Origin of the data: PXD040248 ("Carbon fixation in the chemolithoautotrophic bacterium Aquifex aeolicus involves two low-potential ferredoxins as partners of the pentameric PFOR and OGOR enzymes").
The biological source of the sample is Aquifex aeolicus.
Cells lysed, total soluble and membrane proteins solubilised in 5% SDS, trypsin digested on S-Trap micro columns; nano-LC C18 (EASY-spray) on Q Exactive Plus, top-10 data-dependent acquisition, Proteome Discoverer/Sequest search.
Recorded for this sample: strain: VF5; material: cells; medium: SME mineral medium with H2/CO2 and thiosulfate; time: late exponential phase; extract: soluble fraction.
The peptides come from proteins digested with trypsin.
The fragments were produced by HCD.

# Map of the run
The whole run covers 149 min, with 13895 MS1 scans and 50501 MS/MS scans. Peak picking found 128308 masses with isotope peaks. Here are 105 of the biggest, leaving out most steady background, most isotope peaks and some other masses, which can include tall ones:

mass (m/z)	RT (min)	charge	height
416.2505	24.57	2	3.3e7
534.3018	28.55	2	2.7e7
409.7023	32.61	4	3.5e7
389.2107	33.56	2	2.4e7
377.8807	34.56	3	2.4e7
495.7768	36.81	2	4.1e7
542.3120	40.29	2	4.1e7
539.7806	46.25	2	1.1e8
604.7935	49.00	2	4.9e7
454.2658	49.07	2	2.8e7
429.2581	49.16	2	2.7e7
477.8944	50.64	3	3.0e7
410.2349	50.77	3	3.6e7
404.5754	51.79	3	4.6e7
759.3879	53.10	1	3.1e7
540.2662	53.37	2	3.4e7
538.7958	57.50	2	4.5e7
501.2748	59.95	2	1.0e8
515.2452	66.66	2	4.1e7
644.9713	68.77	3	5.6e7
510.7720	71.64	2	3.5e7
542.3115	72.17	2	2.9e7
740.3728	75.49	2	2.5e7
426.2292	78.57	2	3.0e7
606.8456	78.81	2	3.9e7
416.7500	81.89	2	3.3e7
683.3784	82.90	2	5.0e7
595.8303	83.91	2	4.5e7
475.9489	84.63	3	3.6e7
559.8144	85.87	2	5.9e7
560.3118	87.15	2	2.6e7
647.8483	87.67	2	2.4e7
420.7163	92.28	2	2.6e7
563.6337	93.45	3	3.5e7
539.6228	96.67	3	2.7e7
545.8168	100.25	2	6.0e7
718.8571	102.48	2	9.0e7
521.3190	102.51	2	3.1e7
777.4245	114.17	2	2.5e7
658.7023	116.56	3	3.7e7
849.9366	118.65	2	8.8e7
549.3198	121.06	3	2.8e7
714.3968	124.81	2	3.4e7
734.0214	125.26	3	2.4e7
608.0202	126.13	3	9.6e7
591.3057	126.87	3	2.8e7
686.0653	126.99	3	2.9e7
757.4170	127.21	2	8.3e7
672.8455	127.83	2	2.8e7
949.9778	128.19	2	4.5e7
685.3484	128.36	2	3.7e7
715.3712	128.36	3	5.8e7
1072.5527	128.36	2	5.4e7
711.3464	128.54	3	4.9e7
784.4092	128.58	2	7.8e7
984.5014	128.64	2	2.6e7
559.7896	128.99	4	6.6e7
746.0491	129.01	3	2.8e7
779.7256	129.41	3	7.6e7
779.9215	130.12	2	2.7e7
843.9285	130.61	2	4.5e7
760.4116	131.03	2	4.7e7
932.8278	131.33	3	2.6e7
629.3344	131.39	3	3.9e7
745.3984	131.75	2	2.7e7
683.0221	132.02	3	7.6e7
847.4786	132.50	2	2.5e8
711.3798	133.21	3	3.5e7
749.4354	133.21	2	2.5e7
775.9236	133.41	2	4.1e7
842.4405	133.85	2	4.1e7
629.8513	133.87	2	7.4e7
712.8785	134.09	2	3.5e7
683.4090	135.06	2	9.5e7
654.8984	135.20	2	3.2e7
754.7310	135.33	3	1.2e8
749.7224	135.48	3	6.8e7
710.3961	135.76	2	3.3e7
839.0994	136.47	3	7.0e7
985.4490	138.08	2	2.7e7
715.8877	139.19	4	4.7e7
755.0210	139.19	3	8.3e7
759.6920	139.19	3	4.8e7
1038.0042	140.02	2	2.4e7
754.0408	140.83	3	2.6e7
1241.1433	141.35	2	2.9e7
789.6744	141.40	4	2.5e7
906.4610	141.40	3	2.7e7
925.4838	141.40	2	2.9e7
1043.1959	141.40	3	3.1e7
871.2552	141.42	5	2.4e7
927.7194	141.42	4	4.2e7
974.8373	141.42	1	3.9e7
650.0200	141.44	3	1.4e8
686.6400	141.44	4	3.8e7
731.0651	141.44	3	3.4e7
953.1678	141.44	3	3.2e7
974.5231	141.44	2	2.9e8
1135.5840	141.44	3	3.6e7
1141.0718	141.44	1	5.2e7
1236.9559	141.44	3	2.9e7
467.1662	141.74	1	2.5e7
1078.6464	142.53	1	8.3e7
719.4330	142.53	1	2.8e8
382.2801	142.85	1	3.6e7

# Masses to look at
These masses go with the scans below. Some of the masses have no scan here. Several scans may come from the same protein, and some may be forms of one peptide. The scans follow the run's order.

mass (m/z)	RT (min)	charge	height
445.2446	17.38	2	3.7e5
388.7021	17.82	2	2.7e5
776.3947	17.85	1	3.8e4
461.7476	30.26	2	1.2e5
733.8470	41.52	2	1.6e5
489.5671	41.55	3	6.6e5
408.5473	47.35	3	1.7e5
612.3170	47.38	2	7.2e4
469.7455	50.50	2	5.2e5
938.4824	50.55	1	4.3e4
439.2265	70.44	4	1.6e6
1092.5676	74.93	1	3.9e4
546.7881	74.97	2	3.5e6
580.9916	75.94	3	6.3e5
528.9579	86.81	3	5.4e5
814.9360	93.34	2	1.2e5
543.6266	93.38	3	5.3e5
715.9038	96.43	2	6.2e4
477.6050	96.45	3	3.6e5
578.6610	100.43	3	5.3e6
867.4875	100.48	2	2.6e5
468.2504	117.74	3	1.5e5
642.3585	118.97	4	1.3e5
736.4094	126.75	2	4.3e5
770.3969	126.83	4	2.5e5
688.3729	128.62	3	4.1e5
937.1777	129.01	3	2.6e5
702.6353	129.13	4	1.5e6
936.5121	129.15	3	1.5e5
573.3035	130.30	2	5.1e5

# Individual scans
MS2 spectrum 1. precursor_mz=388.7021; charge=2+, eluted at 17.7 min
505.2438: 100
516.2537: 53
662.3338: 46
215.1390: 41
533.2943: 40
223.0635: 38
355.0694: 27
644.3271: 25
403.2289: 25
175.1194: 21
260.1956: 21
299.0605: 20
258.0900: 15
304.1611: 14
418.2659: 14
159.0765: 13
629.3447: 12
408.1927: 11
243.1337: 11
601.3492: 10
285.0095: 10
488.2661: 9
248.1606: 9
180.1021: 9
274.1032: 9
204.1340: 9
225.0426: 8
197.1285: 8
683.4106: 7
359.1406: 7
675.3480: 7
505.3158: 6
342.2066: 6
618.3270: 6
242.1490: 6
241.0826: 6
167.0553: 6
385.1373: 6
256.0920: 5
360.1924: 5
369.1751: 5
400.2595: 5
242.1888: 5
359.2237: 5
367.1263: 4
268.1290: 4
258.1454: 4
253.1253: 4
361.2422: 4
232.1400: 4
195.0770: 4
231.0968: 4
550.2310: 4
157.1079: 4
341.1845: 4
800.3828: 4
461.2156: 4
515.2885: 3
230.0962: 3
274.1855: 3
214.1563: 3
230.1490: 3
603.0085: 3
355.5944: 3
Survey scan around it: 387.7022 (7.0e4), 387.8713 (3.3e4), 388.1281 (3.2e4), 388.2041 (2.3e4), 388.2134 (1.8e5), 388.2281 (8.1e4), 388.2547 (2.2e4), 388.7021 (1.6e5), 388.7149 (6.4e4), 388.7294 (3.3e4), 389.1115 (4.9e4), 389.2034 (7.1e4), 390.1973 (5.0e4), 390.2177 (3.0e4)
Assignments: 159.0765: b2, 230.1490: y2-H2O, 248.1606: y2, 253.1253: y4^2, 408.1927: y3, 505.2438: y4, 618.3270: y5, 675.3480: y6
ID: TGIPC(+57.02)TK [95%]

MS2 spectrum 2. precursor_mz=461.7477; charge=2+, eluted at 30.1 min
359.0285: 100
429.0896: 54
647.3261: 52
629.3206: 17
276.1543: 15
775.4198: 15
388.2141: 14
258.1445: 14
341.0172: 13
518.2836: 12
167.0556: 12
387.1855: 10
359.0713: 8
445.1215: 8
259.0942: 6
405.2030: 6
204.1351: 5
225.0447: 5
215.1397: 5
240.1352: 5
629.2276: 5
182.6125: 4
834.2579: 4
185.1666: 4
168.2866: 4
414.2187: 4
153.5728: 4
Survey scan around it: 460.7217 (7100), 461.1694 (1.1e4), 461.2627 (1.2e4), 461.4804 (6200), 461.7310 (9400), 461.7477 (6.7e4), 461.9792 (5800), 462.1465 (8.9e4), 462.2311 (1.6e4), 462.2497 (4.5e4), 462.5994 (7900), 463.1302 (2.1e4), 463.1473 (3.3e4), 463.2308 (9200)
Assignments: 258.1445: y2-H2O, 276.1543: y2, 387.1855: KEE internal, 388.2141: y6^2, 518.2836: y4, 647.3261: y5, 775.4198: y6
ID: FKEELEK [45%]; alternatively FKEEIEK [45%]

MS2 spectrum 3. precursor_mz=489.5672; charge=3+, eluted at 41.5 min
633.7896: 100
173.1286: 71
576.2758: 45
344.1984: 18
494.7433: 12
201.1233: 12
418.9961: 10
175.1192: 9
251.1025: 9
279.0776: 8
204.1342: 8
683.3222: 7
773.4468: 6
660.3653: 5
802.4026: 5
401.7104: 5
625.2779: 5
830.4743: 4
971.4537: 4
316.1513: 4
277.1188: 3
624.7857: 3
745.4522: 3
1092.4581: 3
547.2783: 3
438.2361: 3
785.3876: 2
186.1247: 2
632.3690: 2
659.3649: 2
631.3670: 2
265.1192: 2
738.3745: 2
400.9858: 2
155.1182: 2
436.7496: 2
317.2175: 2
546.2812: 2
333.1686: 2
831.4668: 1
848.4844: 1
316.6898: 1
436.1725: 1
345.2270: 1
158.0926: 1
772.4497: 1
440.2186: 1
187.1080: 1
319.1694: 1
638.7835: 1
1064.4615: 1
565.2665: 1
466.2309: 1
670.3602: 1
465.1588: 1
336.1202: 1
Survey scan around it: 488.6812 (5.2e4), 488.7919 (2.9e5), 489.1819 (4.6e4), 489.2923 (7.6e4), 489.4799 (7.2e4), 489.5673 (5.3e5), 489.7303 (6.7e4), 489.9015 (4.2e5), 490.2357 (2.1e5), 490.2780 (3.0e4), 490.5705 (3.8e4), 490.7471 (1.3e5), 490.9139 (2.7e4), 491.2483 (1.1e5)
Assignments: 158.0926: y1-NH3, 173.1286: a2, 175.1192: y1, 201.1233: b2, 316.1513: b3, 336.1202: DYG internal, 344.1984: y6^2, 345.2270: y3, 401.7104: y7^2, 465.1588: DYGE internal, 466.2309: y8^2, 494.7433: y9^2, 576.2758: y10^2, 624.7857: y11-H2O^2, 625.2779: y11-NH3^2, 633.7896: y11^2, 670.3602: y6-NH3, 683.3222: y12^2, 785.3876: y7-NH3, 971.4537: y9-NH3
ID: TVDYGEDGREAVR [99%]
Probable co-eluting peptide: FRQNLLGK [z=2] - 204.1342: y2, 317.2175: y3, 546.2812: b4, 659.3649: b5, 772.4497: b6

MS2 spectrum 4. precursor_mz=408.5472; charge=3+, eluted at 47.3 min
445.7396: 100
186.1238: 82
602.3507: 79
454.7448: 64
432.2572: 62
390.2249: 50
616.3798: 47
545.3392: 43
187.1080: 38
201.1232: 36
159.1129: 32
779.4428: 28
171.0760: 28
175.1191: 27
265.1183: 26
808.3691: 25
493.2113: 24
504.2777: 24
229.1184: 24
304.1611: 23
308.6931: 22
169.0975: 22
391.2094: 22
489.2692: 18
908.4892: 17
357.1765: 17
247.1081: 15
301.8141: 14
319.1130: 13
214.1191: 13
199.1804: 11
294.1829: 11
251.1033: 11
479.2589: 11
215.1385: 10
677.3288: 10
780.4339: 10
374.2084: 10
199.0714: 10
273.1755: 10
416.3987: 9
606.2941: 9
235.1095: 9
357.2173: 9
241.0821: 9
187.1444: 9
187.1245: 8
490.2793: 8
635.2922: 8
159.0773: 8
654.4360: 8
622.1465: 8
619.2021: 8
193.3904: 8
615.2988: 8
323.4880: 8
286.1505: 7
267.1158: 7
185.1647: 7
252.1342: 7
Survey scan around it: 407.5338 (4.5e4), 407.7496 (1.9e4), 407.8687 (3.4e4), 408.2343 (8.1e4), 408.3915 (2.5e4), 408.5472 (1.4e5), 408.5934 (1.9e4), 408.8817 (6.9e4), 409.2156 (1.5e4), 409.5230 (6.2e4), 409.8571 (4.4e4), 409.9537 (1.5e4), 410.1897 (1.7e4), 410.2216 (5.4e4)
Assignments: 159.1129: SV-CO internal, 169.0975: SV-H2O internal, 175.1191: y1, 187.1080: SV internal, 199.0714: b2-H2O, 201.1232: VE-CO internal, 229.1184: VE internal, 235.1095: YA internal, 273.1755: y4^2, 286.1505: y2-H2O, 304.1611: y2, 308.6931: y5^2, 390.2249: y6^2, 432.2572: y3, 445.7396: y7-H2O^2, 454.7448: y7^2, 504.2777: y8^2, 545.3392: y4, 616.3798: y5, 779.4428: y6, 908.4892: y7
ID: ESVEYALKER [99%]

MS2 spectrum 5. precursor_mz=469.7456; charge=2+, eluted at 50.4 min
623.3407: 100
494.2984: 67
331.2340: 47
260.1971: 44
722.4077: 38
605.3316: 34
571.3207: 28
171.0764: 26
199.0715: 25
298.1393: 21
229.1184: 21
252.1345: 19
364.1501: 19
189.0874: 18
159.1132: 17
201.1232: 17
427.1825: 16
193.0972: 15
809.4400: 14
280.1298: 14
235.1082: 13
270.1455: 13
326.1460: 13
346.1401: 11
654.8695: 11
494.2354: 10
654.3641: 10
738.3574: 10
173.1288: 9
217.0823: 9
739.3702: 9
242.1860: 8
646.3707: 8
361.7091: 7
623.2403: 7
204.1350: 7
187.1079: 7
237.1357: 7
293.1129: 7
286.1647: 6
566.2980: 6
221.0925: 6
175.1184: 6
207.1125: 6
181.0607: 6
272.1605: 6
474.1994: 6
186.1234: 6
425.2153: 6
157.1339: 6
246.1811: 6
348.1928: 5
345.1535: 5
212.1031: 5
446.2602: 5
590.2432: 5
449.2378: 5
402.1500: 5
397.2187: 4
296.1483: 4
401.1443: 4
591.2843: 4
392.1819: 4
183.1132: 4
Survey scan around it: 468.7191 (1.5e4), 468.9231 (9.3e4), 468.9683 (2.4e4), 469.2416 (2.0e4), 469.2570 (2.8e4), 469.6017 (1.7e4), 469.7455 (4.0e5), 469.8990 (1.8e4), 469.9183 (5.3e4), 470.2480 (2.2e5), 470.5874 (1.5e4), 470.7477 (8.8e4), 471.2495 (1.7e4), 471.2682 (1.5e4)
Compared with scan 4, this peptide measures about 285.14 Da lighter. Moved by the same mass, divided by the ion's charge: that scan's y4 to 260.1971 (y2 here), y5 to 331.2340 (y3 here), y6 to 494.2984 (y4 here), y7 to 623.3407 (y5 here), y8^2 to 361.7091 (y6^2 here).
Assignments: 159.1132: SV-CO internal, 187.1079: SV internal, 189.0874: a2, 199.0715: b2-H2O, 201.1232: VE-CO internal, 207.1125: YA-CO internal, 217.0823: b2, 229.1184: VE internal, 235.1082: YA internal, 242.1860: y2-H2O, 260.1971: y2, 293.1129: EY internal, 298.1393: b3-H2O, 331.2340: y3, 346.1401: EYA-H2O internal, 348.1928: YAL internal, 361.7091: y6^2, 364.1501: EYA internal, 392.1819: VEY internal, 427.1825: b4-H2O, 494.2984: y4, 590.2432: b5-H2O, 605.3316: y5-H2O, 623.3407: y5, 722.4077: y6, 809.4400: y7
ID: ESVEYALK [99%]

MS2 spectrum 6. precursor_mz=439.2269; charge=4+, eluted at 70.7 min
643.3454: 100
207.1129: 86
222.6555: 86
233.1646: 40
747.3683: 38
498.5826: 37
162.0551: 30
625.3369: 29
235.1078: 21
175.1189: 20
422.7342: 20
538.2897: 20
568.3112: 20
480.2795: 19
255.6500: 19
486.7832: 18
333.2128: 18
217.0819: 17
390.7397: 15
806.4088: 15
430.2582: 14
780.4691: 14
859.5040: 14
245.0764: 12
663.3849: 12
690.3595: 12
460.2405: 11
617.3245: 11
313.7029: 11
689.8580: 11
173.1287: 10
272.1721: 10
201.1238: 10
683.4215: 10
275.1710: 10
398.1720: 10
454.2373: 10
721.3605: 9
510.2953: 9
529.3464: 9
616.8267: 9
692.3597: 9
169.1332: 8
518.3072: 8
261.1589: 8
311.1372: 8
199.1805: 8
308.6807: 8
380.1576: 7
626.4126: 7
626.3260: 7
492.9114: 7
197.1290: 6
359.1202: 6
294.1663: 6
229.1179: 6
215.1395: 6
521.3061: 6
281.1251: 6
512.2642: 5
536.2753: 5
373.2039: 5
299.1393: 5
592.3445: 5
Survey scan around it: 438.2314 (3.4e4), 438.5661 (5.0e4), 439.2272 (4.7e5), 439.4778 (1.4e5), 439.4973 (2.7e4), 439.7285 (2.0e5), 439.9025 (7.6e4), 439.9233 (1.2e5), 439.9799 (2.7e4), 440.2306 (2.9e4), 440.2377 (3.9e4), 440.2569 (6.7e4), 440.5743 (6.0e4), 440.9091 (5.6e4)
Assignments: 175.1189: y1, 222.6555: y3^2, 233.1646: a2, 261.1589: b2, 308.6807: y5^2, 359.1202: DEN internal, 373.2039: y6^2, 422.7342: y7^2, 460.2405: y11^3, 486.7832: y8^2, 498.5826: y12^3, 536.2753: y13^3, 568.3112: y9^2, 616.8267: y10-NH3^2, 617.3245: y10-NH3^2 13C, 625.3369: y10^2, 689.8580: y11^2, 690.3595: y11^2 13C, 747.3683: y12^2
ID: FIDENYKVEGDLRR [99%]
Probable co-eluting peptide: RHPFPGPGLAIR [z=3] - 294.1663: b2, 529.3464: y5, 538.2897: b4, 683.4215: y7, 692.3597: b6, 780.4691: y8

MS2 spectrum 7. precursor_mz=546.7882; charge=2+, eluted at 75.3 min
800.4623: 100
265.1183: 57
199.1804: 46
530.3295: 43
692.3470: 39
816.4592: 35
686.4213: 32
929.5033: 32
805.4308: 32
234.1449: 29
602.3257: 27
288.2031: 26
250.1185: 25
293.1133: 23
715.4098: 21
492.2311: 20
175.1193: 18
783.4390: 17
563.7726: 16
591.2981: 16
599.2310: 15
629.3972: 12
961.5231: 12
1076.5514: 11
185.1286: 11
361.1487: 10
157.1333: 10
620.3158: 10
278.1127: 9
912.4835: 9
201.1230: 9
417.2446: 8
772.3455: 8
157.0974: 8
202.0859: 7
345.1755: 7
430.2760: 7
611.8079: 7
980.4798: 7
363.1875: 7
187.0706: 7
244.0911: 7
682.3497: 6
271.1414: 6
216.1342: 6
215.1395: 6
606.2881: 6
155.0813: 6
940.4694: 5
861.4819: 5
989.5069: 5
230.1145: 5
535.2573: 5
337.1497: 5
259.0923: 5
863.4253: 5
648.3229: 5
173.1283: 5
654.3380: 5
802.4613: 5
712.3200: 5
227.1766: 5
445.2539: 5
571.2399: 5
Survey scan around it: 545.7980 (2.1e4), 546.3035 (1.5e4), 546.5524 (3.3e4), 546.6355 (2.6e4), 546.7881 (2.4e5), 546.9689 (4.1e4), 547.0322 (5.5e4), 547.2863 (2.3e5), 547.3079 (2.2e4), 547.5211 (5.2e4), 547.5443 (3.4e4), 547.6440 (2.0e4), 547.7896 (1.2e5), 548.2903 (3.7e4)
Assignments: 175.1193: y1, 265.1183: a2, 271.1414: NGV internal, 288.2031: y2, 293.1133: b2, 417.2446: y3, 530.3295: y4, 629.3972: y5, 686.4213: y6, 783.4390: y7-NH3, 800.4623: y7, 912.4835: y8-NH3, 929.5033: y8
ID: YENGVLEIR [99%]
Probable co-eluting peptide: NYTIGDAIAR [z=2] - 278.1127: b2, 430.2760: y4, 602.3257: y6, 715.4098: y7, 816.4592: y8

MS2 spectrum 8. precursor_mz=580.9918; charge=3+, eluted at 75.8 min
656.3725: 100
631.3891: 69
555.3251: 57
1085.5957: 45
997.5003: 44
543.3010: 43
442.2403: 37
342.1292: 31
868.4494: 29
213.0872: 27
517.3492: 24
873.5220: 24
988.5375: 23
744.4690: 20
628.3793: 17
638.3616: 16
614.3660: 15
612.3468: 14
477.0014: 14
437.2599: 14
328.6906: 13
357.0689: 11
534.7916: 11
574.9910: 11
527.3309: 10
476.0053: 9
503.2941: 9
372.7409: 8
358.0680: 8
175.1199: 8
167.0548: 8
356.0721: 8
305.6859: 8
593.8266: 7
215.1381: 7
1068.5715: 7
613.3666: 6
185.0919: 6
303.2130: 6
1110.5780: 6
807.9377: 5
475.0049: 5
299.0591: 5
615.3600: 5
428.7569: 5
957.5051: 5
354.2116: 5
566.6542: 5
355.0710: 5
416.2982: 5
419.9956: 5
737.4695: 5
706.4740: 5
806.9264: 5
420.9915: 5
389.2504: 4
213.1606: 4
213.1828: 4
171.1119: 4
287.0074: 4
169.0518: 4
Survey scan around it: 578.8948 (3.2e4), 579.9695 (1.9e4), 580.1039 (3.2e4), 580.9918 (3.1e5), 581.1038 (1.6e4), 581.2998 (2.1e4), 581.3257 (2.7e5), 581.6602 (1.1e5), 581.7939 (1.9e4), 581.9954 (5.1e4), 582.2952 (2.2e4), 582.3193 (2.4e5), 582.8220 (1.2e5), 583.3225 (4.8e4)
Assignments: 185.0919: PD-CO internal, 213.0872: PD internal, 215.1381: LT internal, 303.2130: y2, 328.6906: b6^2, 342.1292: PDE internal, 372.7409: y6^2, 416.2982: y3, 437.2599: y7^2, 442.2403: b4, 517.3492: y4, 527.3309: a5, 534.7916: y9-NH3^2, 543.3010: y9^2, 555.3251: b5, 574.9910: precursor-H2O^3, 593.8266: y10^2, 614.3660: y5-NH3, 628.3793: a6, 631.3891: y5, 638.3616: b6-H2O, 656.3725: b6, 744.4690: y6, 868.4494: b8, 873.5220: y7, 988.5375: y8, 997.5003: b9, 1068.5715: y9-NH3, 1085.5957: y9, 1110.5780: b10
ID: RVGELTPDELNTLRK [99%]

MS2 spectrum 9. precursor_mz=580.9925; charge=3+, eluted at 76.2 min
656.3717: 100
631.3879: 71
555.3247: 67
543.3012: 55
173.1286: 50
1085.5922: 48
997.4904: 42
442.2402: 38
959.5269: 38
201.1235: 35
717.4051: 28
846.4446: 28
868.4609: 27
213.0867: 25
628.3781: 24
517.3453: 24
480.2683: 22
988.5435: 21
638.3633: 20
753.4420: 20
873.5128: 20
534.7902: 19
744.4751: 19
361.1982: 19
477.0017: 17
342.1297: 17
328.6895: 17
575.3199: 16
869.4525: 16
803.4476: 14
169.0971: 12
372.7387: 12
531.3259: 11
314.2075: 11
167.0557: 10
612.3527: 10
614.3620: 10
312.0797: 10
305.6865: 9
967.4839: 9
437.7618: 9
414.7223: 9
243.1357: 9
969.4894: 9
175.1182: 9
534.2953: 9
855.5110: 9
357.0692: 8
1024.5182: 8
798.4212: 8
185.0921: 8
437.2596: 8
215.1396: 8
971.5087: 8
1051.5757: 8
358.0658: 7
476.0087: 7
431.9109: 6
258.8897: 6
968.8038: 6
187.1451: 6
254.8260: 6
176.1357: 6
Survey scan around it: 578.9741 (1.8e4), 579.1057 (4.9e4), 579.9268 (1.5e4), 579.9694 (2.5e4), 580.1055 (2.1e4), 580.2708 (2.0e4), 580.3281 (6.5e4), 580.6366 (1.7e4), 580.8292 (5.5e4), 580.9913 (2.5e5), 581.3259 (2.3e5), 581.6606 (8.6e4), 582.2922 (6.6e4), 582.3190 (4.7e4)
The same precursor as scan 8 and at about the same time. The peaks in common include that scan's y5, y6, y6^2, y7, y7^2, y8, y9 and y9^2.
Assignments: 185.0921: PD-CO internal, 187.1451: LT-CO internal, 213.0867: PD internal, 215.1396: LT internal, 243.1357: EL internal, 328.6895: b6^2, 342.1297: PDE internal, 372.7387: y6^2, 437.2596: y7^2, 442.2402: b4, 517.3453: y4, 534.2953: y9-H2O^2, 534.7902: y9-NH3^2, 543.3012: y9^2, 555.3247: b5, 575.3199: precursor-NH3^3, 614.3620: y5-NH3, 628.3781: a6, 631.3879: y5, 638.3633: b6-H2O, 656.3717: b6, 744.4751: y6, 855.5110: y7-H2O, 873.5128: y7, 971.5087: y8-NH3, 988.5435: y8, 997.4904: b9, 1085.5922: y9
ID: RVGELTPDELNTLRK [99%]
Probable co-eluting peptide: SIIEWEVKR [z=2] - 175.1182: y1, 201.1235: b2, 314.2075: b3, 531.3259: y4, 717.4051: y5, 846.4446: y6, 959.5269: y7

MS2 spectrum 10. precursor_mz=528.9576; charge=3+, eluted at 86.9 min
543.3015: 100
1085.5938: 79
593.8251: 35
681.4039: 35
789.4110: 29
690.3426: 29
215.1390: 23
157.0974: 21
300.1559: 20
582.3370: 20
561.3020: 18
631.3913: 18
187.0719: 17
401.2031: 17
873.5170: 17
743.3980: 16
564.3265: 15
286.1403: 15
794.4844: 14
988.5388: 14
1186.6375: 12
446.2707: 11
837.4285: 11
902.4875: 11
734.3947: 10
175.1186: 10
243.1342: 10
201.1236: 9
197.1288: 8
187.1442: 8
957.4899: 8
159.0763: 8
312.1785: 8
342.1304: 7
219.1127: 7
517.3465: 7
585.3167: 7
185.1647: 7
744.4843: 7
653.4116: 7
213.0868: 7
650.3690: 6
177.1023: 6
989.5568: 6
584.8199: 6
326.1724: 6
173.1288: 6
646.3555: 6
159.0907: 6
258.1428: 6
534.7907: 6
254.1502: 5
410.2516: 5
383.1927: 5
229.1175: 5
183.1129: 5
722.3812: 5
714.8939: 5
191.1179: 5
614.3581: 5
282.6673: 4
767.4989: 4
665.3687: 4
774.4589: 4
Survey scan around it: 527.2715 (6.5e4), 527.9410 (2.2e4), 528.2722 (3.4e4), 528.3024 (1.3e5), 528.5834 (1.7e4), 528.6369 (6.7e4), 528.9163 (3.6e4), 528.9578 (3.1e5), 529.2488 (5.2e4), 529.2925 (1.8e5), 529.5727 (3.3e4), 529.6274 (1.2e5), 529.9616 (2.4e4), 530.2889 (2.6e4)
Relative to scan 8, the neutral mass is about 156.10 Da lighter. Recurring here: that scan's y4, y5, y6, y7, y8, y9, y9^2 and y10^2. Shifted by that mass: scan 8's b4 to 286.1403 (b3 here).
Assignments: 157.0974: b2, 159.0763: GE-CO internal, 187.0719: GE internal, 187.1442: LT-CO internal, 197.1288: LT-H2O internal, 213.0868: PD internal, 215.1390: LT internal, 243.1342: EL internal, 258.1428: a3, 286.1403: b3, 300.1559: GEL internal, 342.1304: PDE internal, 401.2031: GELT internal, 517.3465: y4, 534.7907: y9-NH3^2, 543.3015: y9^2, 584.8199: y10-H2O^2, 585.3167: y10-NH3^2, 593.8251: y10^2, 614.3581: y5-NH3, 631.3913: y5, 650.3690: y11^2, 714.8939: y12^2, 734.3947: y13-H2O^2, 743.3980: y13^2, 744.4843: y6, 873.5170: y7, 988.5388: y8, 1085.5938: y9, 1186.6375: y10
ID: VGELTPDELNTLRK [99%]
Probable co-eluting peptide: RGPVATVIVEDGTLR [z=3] - 175.1186: y1, 410.2516: b4, 446.2707: y4, 561.3020: y5, 582.3370: b6, 681.4039: b7, 690.3426: y6, 789.4110: y7, 794.4844: b8

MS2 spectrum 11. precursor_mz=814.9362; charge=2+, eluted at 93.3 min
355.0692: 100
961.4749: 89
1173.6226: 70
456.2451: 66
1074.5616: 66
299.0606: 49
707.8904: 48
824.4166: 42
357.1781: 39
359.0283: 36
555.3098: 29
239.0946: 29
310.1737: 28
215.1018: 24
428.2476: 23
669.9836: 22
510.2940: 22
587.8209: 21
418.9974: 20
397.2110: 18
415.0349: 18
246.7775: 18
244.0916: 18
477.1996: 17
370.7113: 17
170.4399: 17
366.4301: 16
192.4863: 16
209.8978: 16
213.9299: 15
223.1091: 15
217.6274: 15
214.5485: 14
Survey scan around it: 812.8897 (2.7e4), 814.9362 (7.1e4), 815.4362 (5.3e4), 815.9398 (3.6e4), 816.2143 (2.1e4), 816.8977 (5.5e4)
Assignments: 215.1018: b2, 244.0916: DAG internal, 310.1737: y2, 357.1781: DAGL internal, 397.2110: y3, 428.2476: a5, 456.2451: b5, 510.2940: y4, 555.3098: b6, 707.8904: y13^2, 824.4166: y7, 961.4749: y8, 1074.5616: y9, 1173.6226: y10
ID: VDAGLVIHEGQLSYK [99%]

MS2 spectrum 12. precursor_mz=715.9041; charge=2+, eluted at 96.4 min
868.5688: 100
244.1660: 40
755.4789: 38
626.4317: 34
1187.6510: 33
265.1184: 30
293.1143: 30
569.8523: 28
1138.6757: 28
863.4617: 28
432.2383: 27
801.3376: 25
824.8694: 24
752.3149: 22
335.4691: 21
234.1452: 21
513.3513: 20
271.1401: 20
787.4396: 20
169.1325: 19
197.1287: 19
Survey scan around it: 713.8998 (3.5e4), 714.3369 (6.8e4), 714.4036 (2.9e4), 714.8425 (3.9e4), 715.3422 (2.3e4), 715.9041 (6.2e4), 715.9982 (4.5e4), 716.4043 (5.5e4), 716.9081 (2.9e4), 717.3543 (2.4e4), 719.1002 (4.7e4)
Compared with scan 7, this peptide measures about 338.23 Da heavier. Shared peaks include that scan's b2. Moved by the same mass: that scan's y1 to 513.3513 (y4 here), y2 to 626.4317 (y5 here), y3 to 755.4789 (y6 here), y4 to 868.5688 (y7 here).
Assignments: 244.1660: y2, 265.1184: a2, 271.1401: NGV internal, 293.1143: b2, 513.3513: y4, 569.8523: y10^2, 626.4317: y5, 755.4789: y6, 868.5688: y7, 1187.6510: b10
ID: YENGVLEIRIPK [99%]

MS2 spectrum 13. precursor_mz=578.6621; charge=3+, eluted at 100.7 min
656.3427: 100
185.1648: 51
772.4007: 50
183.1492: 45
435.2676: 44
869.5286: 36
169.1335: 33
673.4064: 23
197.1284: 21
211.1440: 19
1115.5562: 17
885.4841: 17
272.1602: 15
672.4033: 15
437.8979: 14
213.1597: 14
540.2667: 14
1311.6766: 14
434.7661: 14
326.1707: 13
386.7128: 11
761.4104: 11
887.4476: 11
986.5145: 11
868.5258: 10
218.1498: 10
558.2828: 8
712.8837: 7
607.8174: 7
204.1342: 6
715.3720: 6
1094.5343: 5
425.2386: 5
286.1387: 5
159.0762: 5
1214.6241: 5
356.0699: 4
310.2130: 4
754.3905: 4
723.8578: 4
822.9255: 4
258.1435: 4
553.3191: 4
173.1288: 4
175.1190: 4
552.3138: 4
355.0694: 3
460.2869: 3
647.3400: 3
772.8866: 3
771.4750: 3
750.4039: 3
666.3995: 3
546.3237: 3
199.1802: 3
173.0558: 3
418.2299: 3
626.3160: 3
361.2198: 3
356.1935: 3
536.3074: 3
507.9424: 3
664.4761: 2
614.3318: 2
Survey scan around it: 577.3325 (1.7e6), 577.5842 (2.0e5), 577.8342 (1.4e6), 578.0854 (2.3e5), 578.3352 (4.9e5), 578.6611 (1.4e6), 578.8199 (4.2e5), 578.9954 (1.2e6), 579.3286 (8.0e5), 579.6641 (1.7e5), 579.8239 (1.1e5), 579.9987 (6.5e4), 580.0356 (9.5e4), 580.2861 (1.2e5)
Assignments: 185.1648: a2, 213.1597: b2, 218.1498: y2, 310.2130: b3, 326.1707: PVE internal, 386.7128: y7^2, 418.2299: y4, 425.2386: PVEV internal, 507.9424: y14^3, 536.3074: PLPVE internal, 540.2667: PVEVD internal, 546.3237: y5, 558.2828: y10^2, 607.8174: y11^2, 626.3160: PEKAEA internal, 647.3400: y12-H2O^2, 656.3427: y12^2, 712.8837: y13^2, 750.4039: b14-NH3^2, 761.4104: y14^2, 887.4476: y8, 986.5145: y9, 1115.5562: y10, 1214.6241: y11, 1311.6766: y12
ID: VIPLPVEVDPEKAEAK [99%]
Probable co-eluting peptide: DGLPVGGQLIGK [z=2] - 173.0558: b2, 204.1342: y2, 286.1387: b3, 672.4033: y7, 771.4750: y8, 868.5258: y9

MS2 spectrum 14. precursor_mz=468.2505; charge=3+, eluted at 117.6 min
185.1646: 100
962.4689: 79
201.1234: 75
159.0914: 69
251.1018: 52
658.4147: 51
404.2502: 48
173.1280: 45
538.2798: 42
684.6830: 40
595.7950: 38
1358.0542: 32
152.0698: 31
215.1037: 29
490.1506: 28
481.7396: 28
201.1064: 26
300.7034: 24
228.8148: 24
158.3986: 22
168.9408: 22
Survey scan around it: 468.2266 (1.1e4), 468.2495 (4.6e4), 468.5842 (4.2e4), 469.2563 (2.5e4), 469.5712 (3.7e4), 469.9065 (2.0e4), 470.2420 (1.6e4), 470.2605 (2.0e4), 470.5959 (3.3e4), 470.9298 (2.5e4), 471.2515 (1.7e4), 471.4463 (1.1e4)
Assignments: 159.0914: imm W, 185.1646: a2, 215.1037: VD internal, 404.2502: y3, 481.7396: y7^2, 538.2798: y8^2, 595.7950: y9^2, 962.4689: y7
ID: IVDLGEWWKEK [90%]

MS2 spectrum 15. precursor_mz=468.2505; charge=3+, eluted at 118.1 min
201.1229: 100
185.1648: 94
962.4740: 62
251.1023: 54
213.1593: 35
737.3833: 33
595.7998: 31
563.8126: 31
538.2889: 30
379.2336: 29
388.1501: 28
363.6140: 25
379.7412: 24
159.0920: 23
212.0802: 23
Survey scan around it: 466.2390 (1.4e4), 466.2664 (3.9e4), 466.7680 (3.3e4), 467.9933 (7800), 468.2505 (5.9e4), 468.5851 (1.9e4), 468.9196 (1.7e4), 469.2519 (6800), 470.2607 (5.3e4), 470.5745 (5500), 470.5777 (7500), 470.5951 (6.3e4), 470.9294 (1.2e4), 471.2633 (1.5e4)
The same precursor as scan 14. Recurring here: that scan's y7, y8^2 and y9^2.
Assignments: 159.0920: imm W, 185.1648: a2, 213.1593: b2, 538.2889: y8^2, 595.7998: y9^2, 962.4740: y7
ID: IVDLGEWWKEK [90%]

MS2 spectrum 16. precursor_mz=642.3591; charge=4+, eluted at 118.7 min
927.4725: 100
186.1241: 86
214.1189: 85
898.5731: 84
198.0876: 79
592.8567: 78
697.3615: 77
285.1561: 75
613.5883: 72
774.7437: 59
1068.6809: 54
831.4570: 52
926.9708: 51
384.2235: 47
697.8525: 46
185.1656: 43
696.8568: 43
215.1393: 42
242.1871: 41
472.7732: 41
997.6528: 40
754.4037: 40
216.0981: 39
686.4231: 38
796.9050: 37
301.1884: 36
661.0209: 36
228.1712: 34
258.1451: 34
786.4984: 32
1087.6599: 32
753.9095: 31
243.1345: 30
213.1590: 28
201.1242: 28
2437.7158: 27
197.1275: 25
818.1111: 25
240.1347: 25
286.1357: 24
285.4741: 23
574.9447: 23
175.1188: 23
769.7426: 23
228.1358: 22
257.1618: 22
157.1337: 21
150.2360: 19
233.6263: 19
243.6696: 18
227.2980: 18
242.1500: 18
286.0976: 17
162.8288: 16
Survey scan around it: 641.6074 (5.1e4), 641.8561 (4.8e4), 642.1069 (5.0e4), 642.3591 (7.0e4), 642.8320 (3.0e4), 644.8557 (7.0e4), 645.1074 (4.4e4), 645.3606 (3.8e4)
Assignments: no ion series assigned
ID: none found
Several fragments fit a peptide of similar m/z: NVAVIVAQQVLK [z=2] - 214.1189: b2, 285.1561: b3, 384.2235: b4, 686.4231: y6, 898.5731: y8, 1068.6809: y10

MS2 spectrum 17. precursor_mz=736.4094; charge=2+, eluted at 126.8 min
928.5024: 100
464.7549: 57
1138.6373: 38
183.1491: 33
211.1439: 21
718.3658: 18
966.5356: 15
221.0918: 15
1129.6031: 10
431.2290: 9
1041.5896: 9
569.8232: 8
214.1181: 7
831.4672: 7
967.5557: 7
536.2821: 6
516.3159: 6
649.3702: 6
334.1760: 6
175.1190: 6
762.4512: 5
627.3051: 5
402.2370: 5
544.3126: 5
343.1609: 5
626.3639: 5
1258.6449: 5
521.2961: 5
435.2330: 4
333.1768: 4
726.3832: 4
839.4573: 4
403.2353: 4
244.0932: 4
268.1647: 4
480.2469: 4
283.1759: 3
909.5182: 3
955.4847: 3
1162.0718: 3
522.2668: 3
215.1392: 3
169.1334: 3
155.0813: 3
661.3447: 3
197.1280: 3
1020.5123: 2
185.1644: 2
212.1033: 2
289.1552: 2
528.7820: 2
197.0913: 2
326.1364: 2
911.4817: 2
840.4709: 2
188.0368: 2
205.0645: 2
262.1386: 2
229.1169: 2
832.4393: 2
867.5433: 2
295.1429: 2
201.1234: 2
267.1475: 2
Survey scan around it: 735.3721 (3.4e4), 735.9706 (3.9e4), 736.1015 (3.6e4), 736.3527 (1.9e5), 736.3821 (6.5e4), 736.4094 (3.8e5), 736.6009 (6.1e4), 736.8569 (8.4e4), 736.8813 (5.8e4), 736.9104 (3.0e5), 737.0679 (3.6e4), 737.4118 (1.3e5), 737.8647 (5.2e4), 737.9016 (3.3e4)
Assignments: 175.1190: y1, 183.1491: LP-CO internal, 211.1439: LP internal, 214.1181: NV internal, 221.0918: b2, 268.1647: GLP internal, 334.1760: b3, 403.2353: a4, 431.2290: b4, 464.7549: y8^2, 516.3159: a5, 521.2961: y9^2, 544.3126: b5, 569.8232: y10^2, 626.3639: y11^2, 661.3447: y5, 718.3658: y6, 911.4817: y8-NH3, 928.5024: y8, 1041.5896: y9, 1138.6373: y10
ID: YGLPLPLGC(+71.04)NVVR [70%]

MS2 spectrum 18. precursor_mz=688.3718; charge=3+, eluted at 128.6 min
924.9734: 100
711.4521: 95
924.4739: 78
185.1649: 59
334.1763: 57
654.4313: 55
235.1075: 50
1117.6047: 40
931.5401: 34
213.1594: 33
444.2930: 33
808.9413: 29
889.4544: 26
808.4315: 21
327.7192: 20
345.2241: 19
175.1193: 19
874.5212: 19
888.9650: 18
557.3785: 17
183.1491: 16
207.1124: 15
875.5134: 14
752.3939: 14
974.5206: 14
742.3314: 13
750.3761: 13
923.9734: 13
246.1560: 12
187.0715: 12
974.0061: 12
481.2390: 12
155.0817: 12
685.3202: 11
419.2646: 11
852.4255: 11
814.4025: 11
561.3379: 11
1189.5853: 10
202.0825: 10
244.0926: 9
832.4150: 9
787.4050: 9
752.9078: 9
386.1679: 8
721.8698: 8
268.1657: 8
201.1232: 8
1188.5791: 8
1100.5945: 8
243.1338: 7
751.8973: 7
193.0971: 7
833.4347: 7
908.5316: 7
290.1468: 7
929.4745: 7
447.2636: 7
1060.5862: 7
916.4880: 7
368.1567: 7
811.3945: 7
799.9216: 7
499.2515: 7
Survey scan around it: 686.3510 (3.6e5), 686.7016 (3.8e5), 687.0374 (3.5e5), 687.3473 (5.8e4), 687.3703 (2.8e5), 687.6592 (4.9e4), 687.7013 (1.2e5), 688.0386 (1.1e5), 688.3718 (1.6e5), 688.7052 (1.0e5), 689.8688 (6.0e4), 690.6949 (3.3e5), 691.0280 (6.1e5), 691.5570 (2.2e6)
Assignments: 155.0817: GP internal, 175.1193: y1, 185.1649: VL-CO internal, 187.0715: GE internal, 201.1232: SI internal, 202.0825: SGG internal, 207.1124: a2, 213.1594: VL internal, 235.1075: b2, 244.0926: GEG internal, 246.1560: y2, 268.1657: GPI internal, 327.7192: y6^2, 334.1763: b3, 345.2241: y3, 386.1679: PSGGS internal, 419.2646: a4, 444.2930: y4, 447.2636: b4, 499.2515: PSGGSI internal, 557.3785: y5, 654.4313: y6, 711.4521: y7, 799.9216: y17-NH3^2, 808.4315: y17^2, 814.4025: b9-H2O, 832.4150: b9, 874.5212: y8, 931.5401: y9, 1060.5862: y10, 1117.6047: y11, 1188.5791: b13, 1189.5853: b13 13C
ID: YAVLPSGGSIGEGYGPIVVAR as its M+1 isotope [99%]

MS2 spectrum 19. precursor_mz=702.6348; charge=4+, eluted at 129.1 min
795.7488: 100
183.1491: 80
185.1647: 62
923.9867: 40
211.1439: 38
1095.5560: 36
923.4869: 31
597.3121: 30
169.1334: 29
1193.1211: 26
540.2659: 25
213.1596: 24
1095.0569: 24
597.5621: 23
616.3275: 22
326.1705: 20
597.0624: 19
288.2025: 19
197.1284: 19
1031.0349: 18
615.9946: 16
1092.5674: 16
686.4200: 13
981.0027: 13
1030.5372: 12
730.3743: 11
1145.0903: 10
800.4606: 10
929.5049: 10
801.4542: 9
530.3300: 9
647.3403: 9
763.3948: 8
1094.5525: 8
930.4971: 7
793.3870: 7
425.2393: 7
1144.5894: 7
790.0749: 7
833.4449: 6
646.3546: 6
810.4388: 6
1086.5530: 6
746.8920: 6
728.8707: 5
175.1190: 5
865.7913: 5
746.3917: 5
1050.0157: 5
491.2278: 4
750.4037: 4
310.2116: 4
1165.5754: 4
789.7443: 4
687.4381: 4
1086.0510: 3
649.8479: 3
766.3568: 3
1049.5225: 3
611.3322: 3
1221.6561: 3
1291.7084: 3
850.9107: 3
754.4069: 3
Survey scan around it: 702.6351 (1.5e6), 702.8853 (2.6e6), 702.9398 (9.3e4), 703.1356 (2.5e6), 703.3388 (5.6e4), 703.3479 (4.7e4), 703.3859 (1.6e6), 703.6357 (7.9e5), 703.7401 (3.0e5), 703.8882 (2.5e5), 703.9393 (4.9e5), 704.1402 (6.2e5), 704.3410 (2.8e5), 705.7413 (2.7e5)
Compared with scan 13, this peptide measures about 1073.55 Da heavier. The peaks in common include scan 13's b2 and b3. Shifted by that mass, divided by the ion's charge: scan 13's y2 to 1291.7084 (y11 here), y7^2 to 923.4869 (y16^2 here), y10^2 to 1095.0569 (y19^2 here), y11^2 to 1144.5894 (y20^2 here), y12^2 to 1193.1211 (y21^2 here).
Assignments: 169.1334: PV-CO internal, 175.1190: y1, 183.1491: IP-CO internal, 185.1647: a2, 197.1284: PV internal, 211.1439: IP internal, 213.1596: b2, 288.2025: y2, 310.2116: b3, 326.1705: PVE internal, 425.2393: PVEV internal, 530.3300: y4, 540.2659: PVEVD internal, 615.9946: y16^3, 616.3275: y16^3 13C, 646.3546: y11^2, 686.4200: y6, 730.3743: y19^3, 746.3917: y13^2, 746.8920: y13^2 13C, 750.4037: b14-NH3^2, 763.3948: y20^3, 795.7488: y21^3, 800.4606: y7, 810.4388: y14^2, 833.4449: y22^3, 865.7913: y23^3, 923.4869: y16^2, 923.9867: y16^2 13C, 929.5049: y8, 981.0027: y17^2, 1030.5372: y18^2, 1031.0349: y18^2 13C, 1086.0510: y19-H2O^2, 1086.5530: y19-NH3^2, 1092.5674: y9, 1095.0569: y19^2, 1095.5560: y19^2 13C, 1144.5894: y20^2, 1145.0903: y20^2 13C, 1193.1211: y21^2, 1291.7084: y11
ID: VIPLPVEVDPEKAEAKYENGVLEIR [99%]

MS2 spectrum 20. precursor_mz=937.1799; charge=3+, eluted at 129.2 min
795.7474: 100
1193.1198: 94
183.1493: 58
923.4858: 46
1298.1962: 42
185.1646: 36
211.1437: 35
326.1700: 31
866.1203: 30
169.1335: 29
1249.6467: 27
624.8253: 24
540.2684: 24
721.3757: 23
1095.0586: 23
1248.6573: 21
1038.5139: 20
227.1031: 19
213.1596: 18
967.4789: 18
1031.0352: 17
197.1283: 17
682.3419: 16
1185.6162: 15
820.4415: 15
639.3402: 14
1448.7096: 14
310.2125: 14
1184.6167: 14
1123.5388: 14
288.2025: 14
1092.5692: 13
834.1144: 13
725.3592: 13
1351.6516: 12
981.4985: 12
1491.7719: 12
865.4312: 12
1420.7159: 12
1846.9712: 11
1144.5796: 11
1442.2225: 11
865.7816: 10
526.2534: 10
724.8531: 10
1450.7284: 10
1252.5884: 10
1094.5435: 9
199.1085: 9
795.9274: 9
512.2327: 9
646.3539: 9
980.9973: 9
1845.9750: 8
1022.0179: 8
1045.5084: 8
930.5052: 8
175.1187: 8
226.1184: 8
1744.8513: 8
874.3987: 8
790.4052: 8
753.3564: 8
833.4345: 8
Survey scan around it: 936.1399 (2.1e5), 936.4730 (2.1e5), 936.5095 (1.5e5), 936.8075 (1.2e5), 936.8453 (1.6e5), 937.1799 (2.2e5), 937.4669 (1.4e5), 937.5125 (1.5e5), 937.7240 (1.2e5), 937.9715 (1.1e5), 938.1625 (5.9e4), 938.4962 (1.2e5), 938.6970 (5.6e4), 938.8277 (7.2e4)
Assignments: 175.1187: y1, 185.1646: a2, 213.1596: b2, 288.2025: y2, 310.2125: b3, 326.1700: PVE internal, 540.2684: PVEVD internal, 646.3539: y11^2, 923.4858: y16^2, 930.5052: precursor-H2O^3, 980.9973: y17^2, 981.4985: y17^2 13C, 1022.0179: y18-NH3^2, 1092.5692: y9, 1095.0586: y19^2, 1144.5796: y20^2, 1184.6167: y21-NH3^2, 1193.1198: y21^2, 1249.6467: y22^2, 1298.1962: y23^2, 1491.7719: y13, 1845.9750: y16, 1846.9712: y16 13C
ID: VIPLPVEVDPEKAEAKYENGVLEIR as its M+2 isotope [99%]

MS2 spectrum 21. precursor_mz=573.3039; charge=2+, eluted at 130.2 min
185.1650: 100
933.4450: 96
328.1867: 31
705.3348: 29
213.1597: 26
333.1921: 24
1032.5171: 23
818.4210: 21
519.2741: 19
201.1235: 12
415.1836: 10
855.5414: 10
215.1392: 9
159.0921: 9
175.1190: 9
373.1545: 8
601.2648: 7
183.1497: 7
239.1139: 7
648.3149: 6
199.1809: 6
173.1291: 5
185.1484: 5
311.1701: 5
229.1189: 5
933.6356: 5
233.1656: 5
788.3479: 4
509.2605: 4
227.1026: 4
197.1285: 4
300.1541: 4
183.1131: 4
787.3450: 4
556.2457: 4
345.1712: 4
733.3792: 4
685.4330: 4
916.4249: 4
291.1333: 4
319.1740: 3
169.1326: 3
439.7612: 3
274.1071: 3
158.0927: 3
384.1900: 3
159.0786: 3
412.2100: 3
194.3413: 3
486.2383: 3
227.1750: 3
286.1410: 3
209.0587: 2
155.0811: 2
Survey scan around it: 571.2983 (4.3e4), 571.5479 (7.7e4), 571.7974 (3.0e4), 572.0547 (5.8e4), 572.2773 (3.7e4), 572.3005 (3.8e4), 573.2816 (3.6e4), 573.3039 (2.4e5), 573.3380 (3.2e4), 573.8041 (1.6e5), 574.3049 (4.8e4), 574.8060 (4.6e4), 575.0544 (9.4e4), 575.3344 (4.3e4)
Assignments: 159.0921: imm W, 185.1650: a2, 201.1235: DL-CO internal, 213.1597: b2, 229.1189: DL internal, 286.1410: DLG internal, 300.1541: LGE internal, 328.1867: b3, 333.1921: y2, 415.1836: DLGE internal, 486.2383: LGEW internal, 519.2741: y3, 648.3149: y4, 705.3348: y5, 818.4210: y6, 916.4249: y7-NH3, 933.4450: y7, 1032.5171: y8
ID: IVDLGEWWK [99%]

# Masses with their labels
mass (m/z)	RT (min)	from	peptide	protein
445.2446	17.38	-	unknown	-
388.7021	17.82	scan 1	TGIPC(+57.02)TK	rpsM
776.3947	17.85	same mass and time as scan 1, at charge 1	TGIPC(+57.02)TK	rpsM
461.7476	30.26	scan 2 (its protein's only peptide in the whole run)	FKEELEK (I or L uncertain)	Nucleoid-associated protein (A0A9D1CFE1) (rests on one peptide)
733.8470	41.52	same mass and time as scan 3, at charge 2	TVDYGEDGREAVR	mqnD
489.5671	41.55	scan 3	TVDYGEDGREAVR	mqnD
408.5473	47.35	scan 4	ESVEYALKER	mqnD
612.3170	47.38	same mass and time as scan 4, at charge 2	ESVEYALKER	mqnD
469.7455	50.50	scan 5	ESVEYALK	mqnD
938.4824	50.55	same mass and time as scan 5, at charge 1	ESVEYALK	mqnD
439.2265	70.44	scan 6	FIDENYKVEGDLRR	rpsM
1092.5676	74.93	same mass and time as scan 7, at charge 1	YENGVLEIR	hspC
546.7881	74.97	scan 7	YENGVLEIR	hspC
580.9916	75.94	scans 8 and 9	RVGELTPDELNTLRK	rpsM
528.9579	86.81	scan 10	VGELTPDELNTLRK	rpsM
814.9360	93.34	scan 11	VDAGLVIHEGQLSYK	mqnD
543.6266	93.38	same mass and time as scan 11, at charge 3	VDAGLVIHEGQLSYK	mqnD
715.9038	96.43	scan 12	YENGVLEIRIPK	hspC
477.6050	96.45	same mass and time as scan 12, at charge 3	YENGVLEIRIPK	hspC
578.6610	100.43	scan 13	VIPLPVEVDPEKAEAK	hspC
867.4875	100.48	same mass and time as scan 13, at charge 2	VIPLPVEVDPEKAEAK	hspC
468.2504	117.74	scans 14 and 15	IVDLGEWWKEK	mqnD
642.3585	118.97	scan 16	unknown	-
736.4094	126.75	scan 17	YGLPLPLGC(+71.04)NVVR (uncertain)	mqnD, if the peptide is right
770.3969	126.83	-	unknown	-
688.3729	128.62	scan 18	YAVLPSGGSIGEGYGPIVVAR as its M+1 isotope	mqnD
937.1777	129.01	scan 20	VIPLPVEVDPEKAEAKYENGVLEIR as its M+2 isotope	hspC
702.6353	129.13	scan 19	VIPLPVEVDPEKAEAKYENGVLEIR	hspC
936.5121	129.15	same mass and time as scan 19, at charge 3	VIPLPVEVDPEKAEAKYENGVLEIR	hspC
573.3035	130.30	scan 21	IVDLGEWWK	mqnD

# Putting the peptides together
- Scans 1, 6, 8, 9 and 10: 4 peptides of Small ribosomal subunit protein uS13 (rpsM, O66486). These scans cover residues 37-72 of its 126 residues.
- Scans 3, 4, 5, 11, 14, 15, 18 and 21: 7 peptides of 1,4-dihydroxy-6-naphtoate synthase (mqnD, O66654). These scans cover residues 68-88, 138-152, 159-169, 199-208 and 241-253 of its 279 residues. Scan 17 may belong here too.
- Scans 7, 12, 13, 19 and 20: 4 peptides of Small heat shock protein (Class I) (hspC, O67316). These scans cover residues 105-132 of its 144 residues.